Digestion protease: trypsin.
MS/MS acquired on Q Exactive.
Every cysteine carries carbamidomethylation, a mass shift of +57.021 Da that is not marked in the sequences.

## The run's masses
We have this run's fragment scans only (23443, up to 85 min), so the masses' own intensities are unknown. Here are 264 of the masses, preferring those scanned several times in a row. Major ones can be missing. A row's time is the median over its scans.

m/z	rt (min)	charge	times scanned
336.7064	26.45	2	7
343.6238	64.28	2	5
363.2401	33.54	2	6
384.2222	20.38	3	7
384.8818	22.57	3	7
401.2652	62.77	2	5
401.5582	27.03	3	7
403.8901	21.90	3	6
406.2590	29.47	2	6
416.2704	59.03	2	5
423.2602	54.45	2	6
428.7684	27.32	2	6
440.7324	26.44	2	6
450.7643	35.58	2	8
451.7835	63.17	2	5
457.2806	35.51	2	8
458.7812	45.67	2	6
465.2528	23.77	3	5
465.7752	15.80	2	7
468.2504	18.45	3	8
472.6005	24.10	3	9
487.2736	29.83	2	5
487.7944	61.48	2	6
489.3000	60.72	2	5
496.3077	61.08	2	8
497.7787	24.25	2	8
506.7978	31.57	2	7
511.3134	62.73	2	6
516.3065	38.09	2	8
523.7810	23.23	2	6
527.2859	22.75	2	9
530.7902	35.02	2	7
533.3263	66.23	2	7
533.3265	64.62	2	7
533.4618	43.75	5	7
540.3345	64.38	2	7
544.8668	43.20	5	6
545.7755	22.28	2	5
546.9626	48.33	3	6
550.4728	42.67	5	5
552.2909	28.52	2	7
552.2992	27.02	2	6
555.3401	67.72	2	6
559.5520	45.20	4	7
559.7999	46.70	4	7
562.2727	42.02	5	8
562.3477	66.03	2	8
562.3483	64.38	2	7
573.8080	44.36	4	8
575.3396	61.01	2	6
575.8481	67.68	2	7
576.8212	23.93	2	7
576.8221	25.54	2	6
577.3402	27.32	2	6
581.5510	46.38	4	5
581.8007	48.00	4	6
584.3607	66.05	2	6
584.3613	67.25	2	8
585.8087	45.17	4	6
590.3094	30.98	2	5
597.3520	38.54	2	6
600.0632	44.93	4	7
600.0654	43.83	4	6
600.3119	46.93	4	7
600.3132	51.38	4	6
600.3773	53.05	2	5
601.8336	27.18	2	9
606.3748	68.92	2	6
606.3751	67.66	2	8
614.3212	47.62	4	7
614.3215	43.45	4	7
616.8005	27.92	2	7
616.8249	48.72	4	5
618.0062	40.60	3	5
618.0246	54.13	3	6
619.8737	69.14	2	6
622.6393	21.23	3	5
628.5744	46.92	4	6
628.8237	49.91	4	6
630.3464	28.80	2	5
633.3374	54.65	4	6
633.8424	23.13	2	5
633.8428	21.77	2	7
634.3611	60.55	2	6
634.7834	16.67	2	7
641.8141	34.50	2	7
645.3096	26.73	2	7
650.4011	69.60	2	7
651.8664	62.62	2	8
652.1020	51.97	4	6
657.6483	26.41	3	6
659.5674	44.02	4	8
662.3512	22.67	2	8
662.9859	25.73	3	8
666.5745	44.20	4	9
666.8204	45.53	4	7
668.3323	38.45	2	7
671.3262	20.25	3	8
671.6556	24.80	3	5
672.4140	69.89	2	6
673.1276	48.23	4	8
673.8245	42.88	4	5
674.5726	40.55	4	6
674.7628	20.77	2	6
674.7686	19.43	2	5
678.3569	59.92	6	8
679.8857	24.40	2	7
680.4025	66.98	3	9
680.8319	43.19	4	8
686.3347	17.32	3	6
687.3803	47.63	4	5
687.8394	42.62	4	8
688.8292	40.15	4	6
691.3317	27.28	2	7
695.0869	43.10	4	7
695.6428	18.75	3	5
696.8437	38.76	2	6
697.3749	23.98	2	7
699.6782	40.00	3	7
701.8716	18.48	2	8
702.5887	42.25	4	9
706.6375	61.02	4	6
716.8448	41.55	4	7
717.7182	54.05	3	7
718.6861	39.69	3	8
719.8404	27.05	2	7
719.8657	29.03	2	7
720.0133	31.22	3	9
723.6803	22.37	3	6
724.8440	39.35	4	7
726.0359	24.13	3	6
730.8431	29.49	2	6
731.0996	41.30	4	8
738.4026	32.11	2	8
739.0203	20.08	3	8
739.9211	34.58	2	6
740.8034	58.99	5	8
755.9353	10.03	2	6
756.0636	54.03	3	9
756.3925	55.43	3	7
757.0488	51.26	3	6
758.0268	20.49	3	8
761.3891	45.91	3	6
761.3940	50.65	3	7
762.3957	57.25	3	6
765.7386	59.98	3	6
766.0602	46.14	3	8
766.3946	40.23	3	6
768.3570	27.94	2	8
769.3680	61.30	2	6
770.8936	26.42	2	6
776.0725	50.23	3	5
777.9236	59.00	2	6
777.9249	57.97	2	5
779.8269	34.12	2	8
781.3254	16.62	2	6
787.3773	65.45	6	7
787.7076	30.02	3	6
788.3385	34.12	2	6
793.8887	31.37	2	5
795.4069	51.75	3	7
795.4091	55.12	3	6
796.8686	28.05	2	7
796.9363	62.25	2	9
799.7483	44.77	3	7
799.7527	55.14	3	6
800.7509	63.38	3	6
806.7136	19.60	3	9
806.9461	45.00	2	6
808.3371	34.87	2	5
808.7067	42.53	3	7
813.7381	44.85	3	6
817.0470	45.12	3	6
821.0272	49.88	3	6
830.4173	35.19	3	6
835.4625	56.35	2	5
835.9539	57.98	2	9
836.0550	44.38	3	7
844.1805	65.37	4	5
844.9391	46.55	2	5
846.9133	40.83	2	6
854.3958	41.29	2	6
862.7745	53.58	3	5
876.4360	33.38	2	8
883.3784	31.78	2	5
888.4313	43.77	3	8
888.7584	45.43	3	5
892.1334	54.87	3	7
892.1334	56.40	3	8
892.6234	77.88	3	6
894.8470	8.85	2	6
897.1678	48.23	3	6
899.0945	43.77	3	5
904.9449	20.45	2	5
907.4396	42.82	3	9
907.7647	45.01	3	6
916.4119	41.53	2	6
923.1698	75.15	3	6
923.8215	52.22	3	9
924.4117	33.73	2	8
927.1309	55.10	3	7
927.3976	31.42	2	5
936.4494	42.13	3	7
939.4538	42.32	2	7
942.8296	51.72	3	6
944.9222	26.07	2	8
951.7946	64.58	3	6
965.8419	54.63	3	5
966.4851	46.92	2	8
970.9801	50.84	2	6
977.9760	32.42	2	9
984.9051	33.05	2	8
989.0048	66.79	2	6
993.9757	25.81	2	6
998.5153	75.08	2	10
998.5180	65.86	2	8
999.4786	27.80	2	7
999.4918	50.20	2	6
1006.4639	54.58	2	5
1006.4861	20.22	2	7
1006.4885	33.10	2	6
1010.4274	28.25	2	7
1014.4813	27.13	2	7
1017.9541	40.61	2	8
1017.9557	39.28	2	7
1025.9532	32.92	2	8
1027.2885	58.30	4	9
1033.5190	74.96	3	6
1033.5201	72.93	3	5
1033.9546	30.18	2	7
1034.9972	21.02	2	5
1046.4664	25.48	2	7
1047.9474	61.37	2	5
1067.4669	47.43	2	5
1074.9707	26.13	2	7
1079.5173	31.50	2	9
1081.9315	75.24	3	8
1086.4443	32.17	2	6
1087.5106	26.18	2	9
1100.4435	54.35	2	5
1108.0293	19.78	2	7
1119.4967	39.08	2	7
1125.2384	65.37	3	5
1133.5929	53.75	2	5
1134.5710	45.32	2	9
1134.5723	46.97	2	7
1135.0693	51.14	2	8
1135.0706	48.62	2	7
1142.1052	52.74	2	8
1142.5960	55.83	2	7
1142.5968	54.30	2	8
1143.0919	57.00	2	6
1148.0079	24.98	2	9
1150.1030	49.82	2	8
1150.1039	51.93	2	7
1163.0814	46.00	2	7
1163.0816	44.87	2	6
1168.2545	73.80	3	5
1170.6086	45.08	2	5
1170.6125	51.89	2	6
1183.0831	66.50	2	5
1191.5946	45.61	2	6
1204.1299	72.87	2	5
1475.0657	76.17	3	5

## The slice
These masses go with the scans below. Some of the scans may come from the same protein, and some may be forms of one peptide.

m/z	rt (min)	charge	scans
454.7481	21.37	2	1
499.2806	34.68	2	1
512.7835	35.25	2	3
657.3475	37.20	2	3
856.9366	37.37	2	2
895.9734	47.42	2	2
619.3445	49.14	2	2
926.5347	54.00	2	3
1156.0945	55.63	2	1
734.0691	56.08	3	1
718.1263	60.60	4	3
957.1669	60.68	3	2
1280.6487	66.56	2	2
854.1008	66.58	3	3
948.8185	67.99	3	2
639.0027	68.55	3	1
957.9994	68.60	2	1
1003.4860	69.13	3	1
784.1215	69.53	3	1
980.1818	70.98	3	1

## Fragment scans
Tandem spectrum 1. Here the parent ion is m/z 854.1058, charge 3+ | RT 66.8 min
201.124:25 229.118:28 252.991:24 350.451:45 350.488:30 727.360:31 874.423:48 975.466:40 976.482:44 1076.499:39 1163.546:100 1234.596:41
Assignments:
  727.360 y5
  874.423 y6
  975.466 y7
  1076.499 y8
  1163.546 y9
  1234.596 y10
  229.118 b2
  201.124 a2
Candidate sequences:
  EVLNIQAESQTLASTTFQNYFR (prob. 0.90)

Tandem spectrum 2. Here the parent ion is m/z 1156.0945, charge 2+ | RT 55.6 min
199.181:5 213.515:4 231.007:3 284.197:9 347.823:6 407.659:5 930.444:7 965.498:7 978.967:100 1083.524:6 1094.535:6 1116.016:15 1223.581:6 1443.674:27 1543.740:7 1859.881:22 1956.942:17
Assignments:
  965.498 y9
  1094.535 y10
  1223.581 y11
  1443.674 y13
  1859.881 y17
  930.444 y17++
  1956.942 y18
  978.967 y18++
  284.197 b3
  199.181 a2
Candidate sequences:
  LIGAPPGYVGYEEGGYLTEAVR (prob. 0.90)

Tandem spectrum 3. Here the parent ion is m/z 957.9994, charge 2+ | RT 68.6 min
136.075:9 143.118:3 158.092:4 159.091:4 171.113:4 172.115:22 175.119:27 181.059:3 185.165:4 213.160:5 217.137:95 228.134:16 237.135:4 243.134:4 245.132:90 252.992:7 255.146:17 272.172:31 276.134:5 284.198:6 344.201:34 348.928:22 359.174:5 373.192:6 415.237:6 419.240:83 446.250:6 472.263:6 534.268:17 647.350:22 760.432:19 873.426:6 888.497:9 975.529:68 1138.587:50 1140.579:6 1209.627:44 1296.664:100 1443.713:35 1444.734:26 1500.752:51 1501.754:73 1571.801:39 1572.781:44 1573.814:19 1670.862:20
Assignments:
  175.119 y1
  272.172 y2
  419.240 y3
  534.268 y4
  647.350 y5
  760.432 y6
  888.497 y7
  975.529 y8
  1138.587 y9
  1209.627 y10
  1296.664 y11
  1443.713 y12
  1500.752 y13
  1571.801 y14
  1670.862 y15
  245.132 b2
  344.201 b3
  415.237 b4
  472.263 b5
  158.092 y1-NH3
  255.146 y2-NH3
  217.137 a2
  143.118 int(VA-CO)
  171.113 int(VA)
  185.165 int(IV-CO)
  213.160 int(IV)
  228.134 int(VAG)
  276.134 int(AGF)
  284.198 int(IVA)
  136.075 Y immonium
  1501.754 y13 isotope
Candidate sequences:
  MIVAGFSAYSQILDFPR (prob. 0.99)

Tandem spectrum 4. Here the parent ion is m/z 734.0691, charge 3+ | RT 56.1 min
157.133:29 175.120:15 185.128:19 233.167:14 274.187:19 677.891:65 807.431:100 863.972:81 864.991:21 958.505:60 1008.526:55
Assignments:
  175.120 y1
  274.187 y2
  677.891 y12++
  807.431 y15++
  1008.526 y19++
  185.128 b2
  157.133 a2
Candidate sequences:
  ALTGMLGSDVRENILGVAEVR (prob. 0.90)

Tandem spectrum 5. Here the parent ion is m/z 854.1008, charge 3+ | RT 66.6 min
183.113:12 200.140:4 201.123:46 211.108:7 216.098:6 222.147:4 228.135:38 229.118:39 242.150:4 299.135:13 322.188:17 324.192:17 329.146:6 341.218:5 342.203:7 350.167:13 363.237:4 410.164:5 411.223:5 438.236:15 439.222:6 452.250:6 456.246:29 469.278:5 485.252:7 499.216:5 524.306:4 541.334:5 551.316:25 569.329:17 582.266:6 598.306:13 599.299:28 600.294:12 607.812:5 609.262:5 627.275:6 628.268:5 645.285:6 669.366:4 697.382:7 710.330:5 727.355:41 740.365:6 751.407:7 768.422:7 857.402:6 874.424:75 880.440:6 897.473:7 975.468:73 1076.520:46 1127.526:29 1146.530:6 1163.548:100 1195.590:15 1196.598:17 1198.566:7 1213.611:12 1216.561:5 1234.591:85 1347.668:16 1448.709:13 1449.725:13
Same precursor as scan 1 and at about the same time. Shared peaks include scan 1's b2, y5, y6, y7, y8, y9 and y10.
Assignments:
  322.188 y2
  485.252 y3
  599.299 y4
  727.355 y5
  874.424 y6
  975.468 y7
  1076.520 y8
  1163.548 y9
  1234.591 y10
  1347.668 y11
  1448.709 y12
  740.365 y19+++
  229.118 b2
  342.203 b3
  456.246 b4
  569.329 b5
  697.382 b6
  768.422 b7
  897.473 b8
  1213.611 b11
  710.330 y5-NH3
  857.402 y6-NH3
  1146.530 y9-NH3
  1216.561 y10-H2O
  211.108 b2-H2O
  324.192 b3-H2O
  438.236 b4-H2O
  439.222 b4-NH3
  551.316 b5-H2O
  751.407 b7-NH3
  880.440 b8-NH3
  1195.590 b11-H2O
  1196.598 b11-NH3
  201.123 a2
  541.334 a5
  200.140 int(LN-CO)
  216.098 int(SQ)
  228.135 int(LN)
  242.150 int(IQ)
  329.146 int(QAE)
  341.218 int(LNI)
  469.278 int(LNIQ)
Candidate sequences:
  EVLNIQAESQTLASTTFQNYFR (prob. 0.99)

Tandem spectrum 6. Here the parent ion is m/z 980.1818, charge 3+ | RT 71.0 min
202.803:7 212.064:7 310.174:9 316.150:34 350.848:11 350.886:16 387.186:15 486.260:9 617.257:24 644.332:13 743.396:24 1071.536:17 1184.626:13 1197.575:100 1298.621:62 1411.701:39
Assignments:
  310.174 y2
  1197.575 y10
  1298.621 y11
  1411.701 y12
  316.150 b3
  486.260 b5
  644.332 b7
  743.396 b8
  1071.536 b12
  1184.626 b13
  387.186 int(TDVA)
  617.257 int(PDEFQ)
Candidate sequences:
  VTDVASAVAAADLVMILTPDEFQSALYK (prob. 0.90)

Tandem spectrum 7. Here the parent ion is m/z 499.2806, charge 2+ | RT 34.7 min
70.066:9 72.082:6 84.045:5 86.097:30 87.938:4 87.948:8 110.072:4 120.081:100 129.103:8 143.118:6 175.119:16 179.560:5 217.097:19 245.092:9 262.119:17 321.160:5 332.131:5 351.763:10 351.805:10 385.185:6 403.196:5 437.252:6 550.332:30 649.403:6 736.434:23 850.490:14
Assignments:
  175.119 y1
  437.252 y3
  550.332 y4
  649.403 y5
  736.434 y6
  850.490 y7
  262.119 b2
  245.092 b2-NH3
  321.160 a3
  72.082 V immonium
  86.097 L/I immonium
  120.081 F immonium
Candidate sequences:
  FNSVLVYR (prob. 0.99)

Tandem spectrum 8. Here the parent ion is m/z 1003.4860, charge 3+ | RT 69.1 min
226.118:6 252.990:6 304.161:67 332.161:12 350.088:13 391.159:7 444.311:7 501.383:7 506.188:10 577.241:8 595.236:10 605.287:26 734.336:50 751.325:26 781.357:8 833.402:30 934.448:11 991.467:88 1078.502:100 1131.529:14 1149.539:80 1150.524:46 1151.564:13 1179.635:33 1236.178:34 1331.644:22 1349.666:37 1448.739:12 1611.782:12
Assignments:
  304.161 y2
  605.287 y5
  734.336 y6
  833.402 y7
  934.448 y8
  991.467 y9
  1078.502 y10
  1149.539 y11
  1349.666 y13
  1448.739 y14
  1611.782 y15
  595.236 b6
  751.325 b8
  1131.529 y11-H2O
  1331.644 y13-H2O
  506.188 b5-H2O
Candidate sequences:
  DASSYAGVAQGFGSVYVSLASGTVESVDER (prob. 0.90)

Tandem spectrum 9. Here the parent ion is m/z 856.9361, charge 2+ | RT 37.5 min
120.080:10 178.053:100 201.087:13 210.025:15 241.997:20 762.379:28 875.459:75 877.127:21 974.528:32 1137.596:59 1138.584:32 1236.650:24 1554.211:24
Assignments:
  762.379 y7
  875.459 y8
  974.528 y9
  1137.596 y10
  1236.650 y11
  201.087 int(EA)
  120.080 F immonium
Candidate sequences:
  FEAEVYVLSKEEGGR (prob. 0.90)

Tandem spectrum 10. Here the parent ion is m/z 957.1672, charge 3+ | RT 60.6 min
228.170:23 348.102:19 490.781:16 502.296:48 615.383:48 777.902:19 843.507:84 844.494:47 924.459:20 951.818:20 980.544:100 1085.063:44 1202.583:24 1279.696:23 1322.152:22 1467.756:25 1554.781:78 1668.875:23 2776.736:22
Assignments:
  502.296 y4
  615.383 y5
  843.507 y7
  980.544 y8
  490.781 y8++
  1279.696 y11
  1467.756 y13
  1554.781 y14
  777.902 y14++
  228.170 b2
  1202.583 b11
Candidate sequences:
  VKTDEETGQTIISGMGELHLDILVDR (prob. 0.90)

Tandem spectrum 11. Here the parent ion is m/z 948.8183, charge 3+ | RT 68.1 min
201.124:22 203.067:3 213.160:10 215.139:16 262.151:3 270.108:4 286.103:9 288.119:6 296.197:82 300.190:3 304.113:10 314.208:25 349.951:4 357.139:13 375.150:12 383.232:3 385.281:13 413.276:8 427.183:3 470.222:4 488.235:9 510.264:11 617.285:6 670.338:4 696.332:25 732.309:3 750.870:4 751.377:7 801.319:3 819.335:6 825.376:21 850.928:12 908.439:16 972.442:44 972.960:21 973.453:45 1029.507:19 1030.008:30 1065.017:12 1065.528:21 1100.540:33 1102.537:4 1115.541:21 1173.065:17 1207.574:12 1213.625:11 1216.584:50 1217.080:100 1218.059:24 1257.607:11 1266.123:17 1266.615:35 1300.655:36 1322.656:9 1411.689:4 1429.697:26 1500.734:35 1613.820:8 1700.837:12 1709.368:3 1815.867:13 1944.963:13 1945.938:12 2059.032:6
Assignments:
  262.151 y2
  510.264 y4
  696.332 y6
  825.376 y7
  972.442 y8
  1100.540 y9
  1213.625 y10
  1300.655 y11
  1429.697 y12
  1500.734 y13
  750.870 y13++
  1613.820 y14
  1700.837 y15
  850.928 y15++
  1815.867 y16
  908.439 y16++
  972.960 y17++
  1029.507 y18++
  1065.017 y19++
  1115.541 y20++
  1173.065 y21++
  1216.584 y22++
  1266.123 y23++
  1322.656 y24++
  201.124 b2
  314.208 b3
  413.276 b4
  1411.689 y12-H2O
  1207.574 y22-H2O++
  1257.607 y23-NH3++
  296.197 b3-H2O
  385.281 a4
  203.067 int(SD)
  213.160 int(LV)
  215.139 int(TL)
  270.108 int(DTA-H2O)
  286.103 int(SDT-H2O)
  288.119 int(DTA)
  300.190 int(LVS)
  304.113 int(SDT)
  375.150 int(SDTA)
  973.453 y8 isotope
  1030.008 y18++ isotope
  1065.528 y19++ isotope
  1217.080 y22++ isotope
  1266.615 y23++ isotope
Candidate sequences:
  VTLVSDTALEDSLAESLKFEGETFSR (prob. 0.99)

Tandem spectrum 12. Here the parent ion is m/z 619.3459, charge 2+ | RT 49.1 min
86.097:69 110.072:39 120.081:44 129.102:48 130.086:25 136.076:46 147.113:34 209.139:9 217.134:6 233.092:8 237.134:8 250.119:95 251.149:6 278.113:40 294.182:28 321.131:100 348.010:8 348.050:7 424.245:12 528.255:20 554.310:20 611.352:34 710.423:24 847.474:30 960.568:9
Assignments:
  147.113 y1
  294.182 y2
  611.352 y5
  710.423 y6
  847.474 y7
  424.245 y7++
  960.568 y8
  278.113 b2
  528.255 b4
  129.102 y1-H2O
  130.086 y1-NH3
  250.119 a2
  209.139 int(HV-CO)
  237.134 int(HV)
  251.149 int(IH)
  86.097 L/I immonium
  110.072 H immonium
  120.081 F immonium
  136.076 Y immonium
Candidate sequences:
  NYIHVFGLFK (prob. 0.99)

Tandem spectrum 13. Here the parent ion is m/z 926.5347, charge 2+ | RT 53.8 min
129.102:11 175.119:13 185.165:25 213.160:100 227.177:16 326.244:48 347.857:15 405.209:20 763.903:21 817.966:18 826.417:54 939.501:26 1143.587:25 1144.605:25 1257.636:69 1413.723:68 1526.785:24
Assignments:
  175.119 y1
  405.209 y3
  826.417 y7
  939.501 y8
  1143.587 y10
  1257.636 y11
  1413.723 y13
  763.903 y14++
  213.160 b2
  326.244 b3
  185.165 a2
  227.177 int(LI)
Candidate sequences:
  VLILGVNGFIGNHLTER (prob. 0.99)

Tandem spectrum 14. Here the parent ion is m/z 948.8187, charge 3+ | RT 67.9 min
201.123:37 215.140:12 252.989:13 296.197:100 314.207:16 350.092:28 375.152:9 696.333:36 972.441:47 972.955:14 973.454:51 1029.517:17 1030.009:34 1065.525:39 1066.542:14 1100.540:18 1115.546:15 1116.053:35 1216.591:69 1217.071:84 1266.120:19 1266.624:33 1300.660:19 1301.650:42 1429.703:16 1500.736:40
Same precursor as scan 11 and at about the same time. The peaks in common include scan 11's y11, y12, y13, y17++, y18++, y20++, y22++ and y23++.
Assignments:
  696.333 y6
  972.441 y8
  1100.540 y9
  1300.660 y11
  1429.703 y12
  1500.736 y13
  972.955 y17++
  1029.517 y18++
  1115.546 y20++
  1216.591 y22++
  1266.120 y23++
  201.123 b2
  314.207 b3
  296.197 b3-H2O
  1066.542 b20-NH3++
  215.140 int(TL)
  375.152 int(SDTA)
  1116.053 y20++ isotope
  1266.624 y23++ isotope
Candidate sequences:
  VTLVSDTALEDSLAESLKFEGETFSR (prob. 0.90)

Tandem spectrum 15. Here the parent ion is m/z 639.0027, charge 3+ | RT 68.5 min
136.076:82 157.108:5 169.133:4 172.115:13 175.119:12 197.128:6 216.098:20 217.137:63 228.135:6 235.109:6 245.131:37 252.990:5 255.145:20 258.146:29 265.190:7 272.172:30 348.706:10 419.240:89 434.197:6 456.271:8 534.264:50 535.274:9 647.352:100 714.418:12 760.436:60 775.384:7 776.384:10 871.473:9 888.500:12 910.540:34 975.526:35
Same neutral mass as scan 3, in a different charge state and at about the same time. Recurring here: scan 3's y1, y2, y3, y4, y5, y6, y7 and y8.
Assignments:
  175.119 y1
  272.172 y2
  419.240 y3
  534.264 y4
  647.352 y5
  760.436 y6
  888.500 y7
  975.526 y8
  245.131 b2
  157.108 y1-H2O
  255.145 y2-NH3
  871.473 y7-NH3
  217.137 a2
  216.098 int(SQ)
  228.135 int(VAG)
  235.109 int(FS)
  136.076 Y immonium
Candidate sequences:
  MIVAGFSAYSQILDFPR (prob. 0.99)

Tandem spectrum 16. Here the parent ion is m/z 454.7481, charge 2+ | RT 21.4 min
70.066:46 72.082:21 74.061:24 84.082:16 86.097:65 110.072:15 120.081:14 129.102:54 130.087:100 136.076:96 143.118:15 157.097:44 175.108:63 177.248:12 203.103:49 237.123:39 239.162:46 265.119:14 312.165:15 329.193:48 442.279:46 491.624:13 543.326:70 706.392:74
Assignments:
  329.193 y3
  442.279 y4
  543.326 y5
  706.392 y6
  203.103 b2
  312.165 y3-NH3
  74.061 a1
  175.108 a2
  237.123 int(TY-CO)
  265.119 int(TY)
  70.066 P immonium
  86.097 L/I immonium
  136.076 Y immonium
Candidate sequences:
  TTYTIGPR (prob. 0.99)

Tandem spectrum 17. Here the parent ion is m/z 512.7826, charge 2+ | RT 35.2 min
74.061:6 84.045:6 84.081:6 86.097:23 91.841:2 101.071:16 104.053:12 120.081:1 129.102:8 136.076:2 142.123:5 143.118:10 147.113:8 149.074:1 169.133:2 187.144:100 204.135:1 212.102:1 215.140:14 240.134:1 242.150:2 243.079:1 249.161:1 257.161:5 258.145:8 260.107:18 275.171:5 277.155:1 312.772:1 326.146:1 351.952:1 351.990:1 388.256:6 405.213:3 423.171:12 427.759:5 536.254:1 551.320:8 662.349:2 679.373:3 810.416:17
Assignments:
  147.113 y1
  275.171 y2
  388.256 y3
  551.320 y4
  679.373 y5
  810.416 y6
  215.140 b2
  129.102 y1-H2O
  257.161 y2-H2O
  258.145 y2-NH3
  662.349 y5-NH3
  74.061 a1
  187.144 a2
  242.150 int(LQ)
  249.161 int(YL-CO)
  260.107 int(MQ)
  277.155 int(YL)
  405.213 int(QYL)
  423.171 int(MQY)
  536.254 int(IMQY)
  84.045 Q-NH3 immonium
  84.081 K-NH3 immonium
  86.097 L/I immonium
  101.071 Q immonium
  104.053 M immonium
  136.076 Y immonium
Candidate sequences:
  TIMQYLQK (prob. 0.99)

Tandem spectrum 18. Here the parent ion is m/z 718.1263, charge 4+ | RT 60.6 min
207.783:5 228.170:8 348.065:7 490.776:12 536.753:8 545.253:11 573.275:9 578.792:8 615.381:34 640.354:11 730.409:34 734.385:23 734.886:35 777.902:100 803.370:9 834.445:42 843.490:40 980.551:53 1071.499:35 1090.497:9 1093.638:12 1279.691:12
The same neutral mass as scan 10, in a different charge state and at about the same time. The peaks in common include that scan's b2, y5, y7, y8, y8++, y11 and y14++.
Assignments:
  615.381 y5
  730.409 y6
  843.490 y7
  980.551 y8
  490.776 y8++
  1093.638 y9
  1279.691 y11
  640.354 y11++
  734.385 y13++
  777.902 y14++
  834.445 y15++
  228.170 b2
  803.370 b7
  545.253 b10++
  1071.499 b10-H2O
  734.886 y13++ isotope
Candidate sequences:
  VKTDEETGQTIISGMGELHLDILVDR (prob. 0.90)

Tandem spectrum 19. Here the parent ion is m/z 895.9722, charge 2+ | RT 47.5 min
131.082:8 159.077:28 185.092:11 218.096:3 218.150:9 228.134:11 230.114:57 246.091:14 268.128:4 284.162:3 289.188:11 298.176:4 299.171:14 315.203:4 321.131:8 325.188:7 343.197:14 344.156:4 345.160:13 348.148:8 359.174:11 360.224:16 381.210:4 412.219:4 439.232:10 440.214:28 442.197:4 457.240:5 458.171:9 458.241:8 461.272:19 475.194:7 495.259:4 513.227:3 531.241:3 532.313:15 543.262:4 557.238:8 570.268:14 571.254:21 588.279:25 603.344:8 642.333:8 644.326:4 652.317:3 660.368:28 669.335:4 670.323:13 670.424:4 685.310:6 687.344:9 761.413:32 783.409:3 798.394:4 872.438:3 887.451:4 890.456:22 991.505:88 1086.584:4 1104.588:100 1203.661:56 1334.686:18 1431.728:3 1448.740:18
Assignments:
  218.150 y2
  289.188 y3
  360.224 y4
  461.272 y5
  532.313 y6
  603.344 y7
  660.368 y8
  761.413 y9
  381.210 y9++
  890.456 y10
  991.505 y11
  1104.588 y12
  1203.661 y13
  1334.686 y14
  1448.740 y15
  159.077 b2
  230.114 b3
  343.197 b4
  457.240 b5
  588.279 b6
  687.344 b7
  872.438 y10-H2O
  1086.584 y12-H2O
  325.188 b4-H2O
  439.232 b5-H2O
  440.214 b5-NH3
  570.268 b6-H2O
  571.254 b6-NH3
  669.335 b7-H2O
  670.323 b7-NH3
  783.409 b8-NH3
  131.082 a2
  315.203 a4
  887.451 p-NH3++
  218.096 int(NM-CO)
  228.134 int(LN)
  246.091 int(NM)
  299.171 int(ALN)
  345.160 int(NMV)
  359.174 int(LNM)
  458.241 int(LNMV)
Candidate sequences:
  SAALNMVITETGAATAAAK (prob. 0.99)

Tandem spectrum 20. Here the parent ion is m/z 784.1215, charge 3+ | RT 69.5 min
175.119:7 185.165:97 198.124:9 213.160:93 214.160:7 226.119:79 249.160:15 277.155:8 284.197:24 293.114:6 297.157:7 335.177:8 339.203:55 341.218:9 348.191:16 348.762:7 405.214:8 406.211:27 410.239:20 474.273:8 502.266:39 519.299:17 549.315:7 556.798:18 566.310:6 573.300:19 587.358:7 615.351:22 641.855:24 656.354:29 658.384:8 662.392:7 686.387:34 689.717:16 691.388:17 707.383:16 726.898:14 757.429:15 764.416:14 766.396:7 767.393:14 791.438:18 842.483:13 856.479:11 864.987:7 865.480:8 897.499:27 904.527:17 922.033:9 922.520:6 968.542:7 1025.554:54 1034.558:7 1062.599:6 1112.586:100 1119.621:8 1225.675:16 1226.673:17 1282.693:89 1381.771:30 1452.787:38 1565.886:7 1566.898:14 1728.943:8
Assignments:
  335.177 y3
  406.211 y4
  519.299 y5
  656.354 y6
  897.499 y8
  968.542 y9
  1025.554 y10
  1112.586 y11
  556.798 y11++
  1225.675 y12
  1282.693 y13
  641.855 y13++
  1381.771 y14
  691.388 y14++
  1452.787 y15
  726.898 y15++
  1565.886 y16
  1728.943 y17
  864.987 y17++
  689.717 y20+++
  213.160 b2
  284.197 b3
  502.266 y5-NH3
  767.393 y7-NH3
  856.479 y17-NH3++
  185.165 a2
  198.124 int(PQ-CO)
  226.119 int(PQ)
  249.160 int(LY-CO)
  277.155 int(LY)
  297.157 int(APQ)
  339.203 int(PQL)
  341.218 int(IAVG)
  348.191 int(YIA)
  405.214 int(QLY)
  410.239 int(APQL)
  615.351 int(PQLYI)
  686.387 int(PQLYIA)
  1226.673 y12 isotope
Candidate sequences:
  IVAPQLYIAVGISGAIQHLAGMK (prob. 0.99)

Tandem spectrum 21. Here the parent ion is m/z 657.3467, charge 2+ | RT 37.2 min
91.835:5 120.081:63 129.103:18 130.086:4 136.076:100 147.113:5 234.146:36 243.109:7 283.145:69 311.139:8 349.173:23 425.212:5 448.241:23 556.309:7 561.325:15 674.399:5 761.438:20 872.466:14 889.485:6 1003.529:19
Assignments:
  147.113 y1
  234.146 y2
  349.173 y3
  448.241 y4
  561.325 y5
  674.399 y6
  761.438 y7
  889.485 y8
  1003.529 y9
  311.139 b2
  129.103 y1-H2O
  130.086 y1-NH3
  872.466 y8-NH3
  283.145 a2
  243.109 int(NQ)
  120.081 F immonium
  136.076 Y immonium
Candidate sequences:
  YFNQSLIVDSK (prob. 0.99)

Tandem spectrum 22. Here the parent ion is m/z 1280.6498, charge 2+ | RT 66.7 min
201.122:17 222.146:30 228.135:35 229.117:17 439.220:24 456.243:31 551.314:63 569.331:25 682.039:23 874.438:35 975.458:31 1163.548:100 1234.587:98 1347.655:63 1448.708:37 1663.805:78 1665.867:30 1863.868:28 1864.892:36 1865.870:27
Same neutral mass as scan 5, in a different charge state and at about the same time. Recurring here: that scan's b4, b5, y6, y7, y9, y10, y11 and y12.
Assignments:
  874.438 y6
  975.458 y7
  1163.548 y9
  1234.587 y10
  1347.655 y11
  1448.708 y12
  1663.805 y14
  1863.868 y16
  229.117 b2
  456.243 b4
  569.331 b5
  439.220 b4-NH3
  551.314 b5-H2O
  201.122 a2
  228.135 int(LN)
Candidate sequences:
  EVLNIQAESQTLASTTFQNYFR (prob. 0.99)

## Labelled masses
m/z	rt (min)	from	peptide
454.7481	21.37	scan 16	TTYTIGPR
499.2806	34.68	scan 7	FNSVLVYR
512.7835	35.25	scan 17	TIMQYLQK
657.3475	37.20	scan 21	YFNQSLIVDSK
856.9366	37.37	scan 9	FEAEVYVLSKEEGGR
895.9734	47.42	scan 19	SAALNMVITETGAATAAAK
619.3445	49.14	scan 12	NYIHVFGLFK
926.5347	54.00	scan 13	VLILGVNGFIGNHLTER
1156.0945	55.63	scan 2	LIGAPPGYVGYEEGGYLTEAVR
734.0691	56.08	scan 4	ALTGMLGSDVRENILGVAEVR
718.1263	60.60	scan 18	VKTDEETGQTIISGMGELHLDILVDR
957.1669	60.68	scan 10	VKTDEETGQTIISGMGELHLDILVDR
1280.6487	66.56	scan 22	EVLNIQAESQTLASTTFQNYFR
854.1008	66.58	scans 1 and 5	EVLNIQAESQTLASTTFQNYFR
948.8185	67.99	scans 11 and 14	VTLVSDTALEDSLAESLKFEGETFSR
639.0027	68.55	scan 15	MIVAGFSAYSQILDFPR
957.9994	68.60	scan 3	MIVAGFSAYSQILDFPR
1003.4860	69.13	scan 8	DASSYAGVAQGFGSVYVSLASGTVESVDER
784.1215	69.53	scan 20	IVAPQLYIAVGISGAIQHLAGMK
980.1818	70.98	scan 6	VTDVASAVAAADLVMILTPDEFQSALYK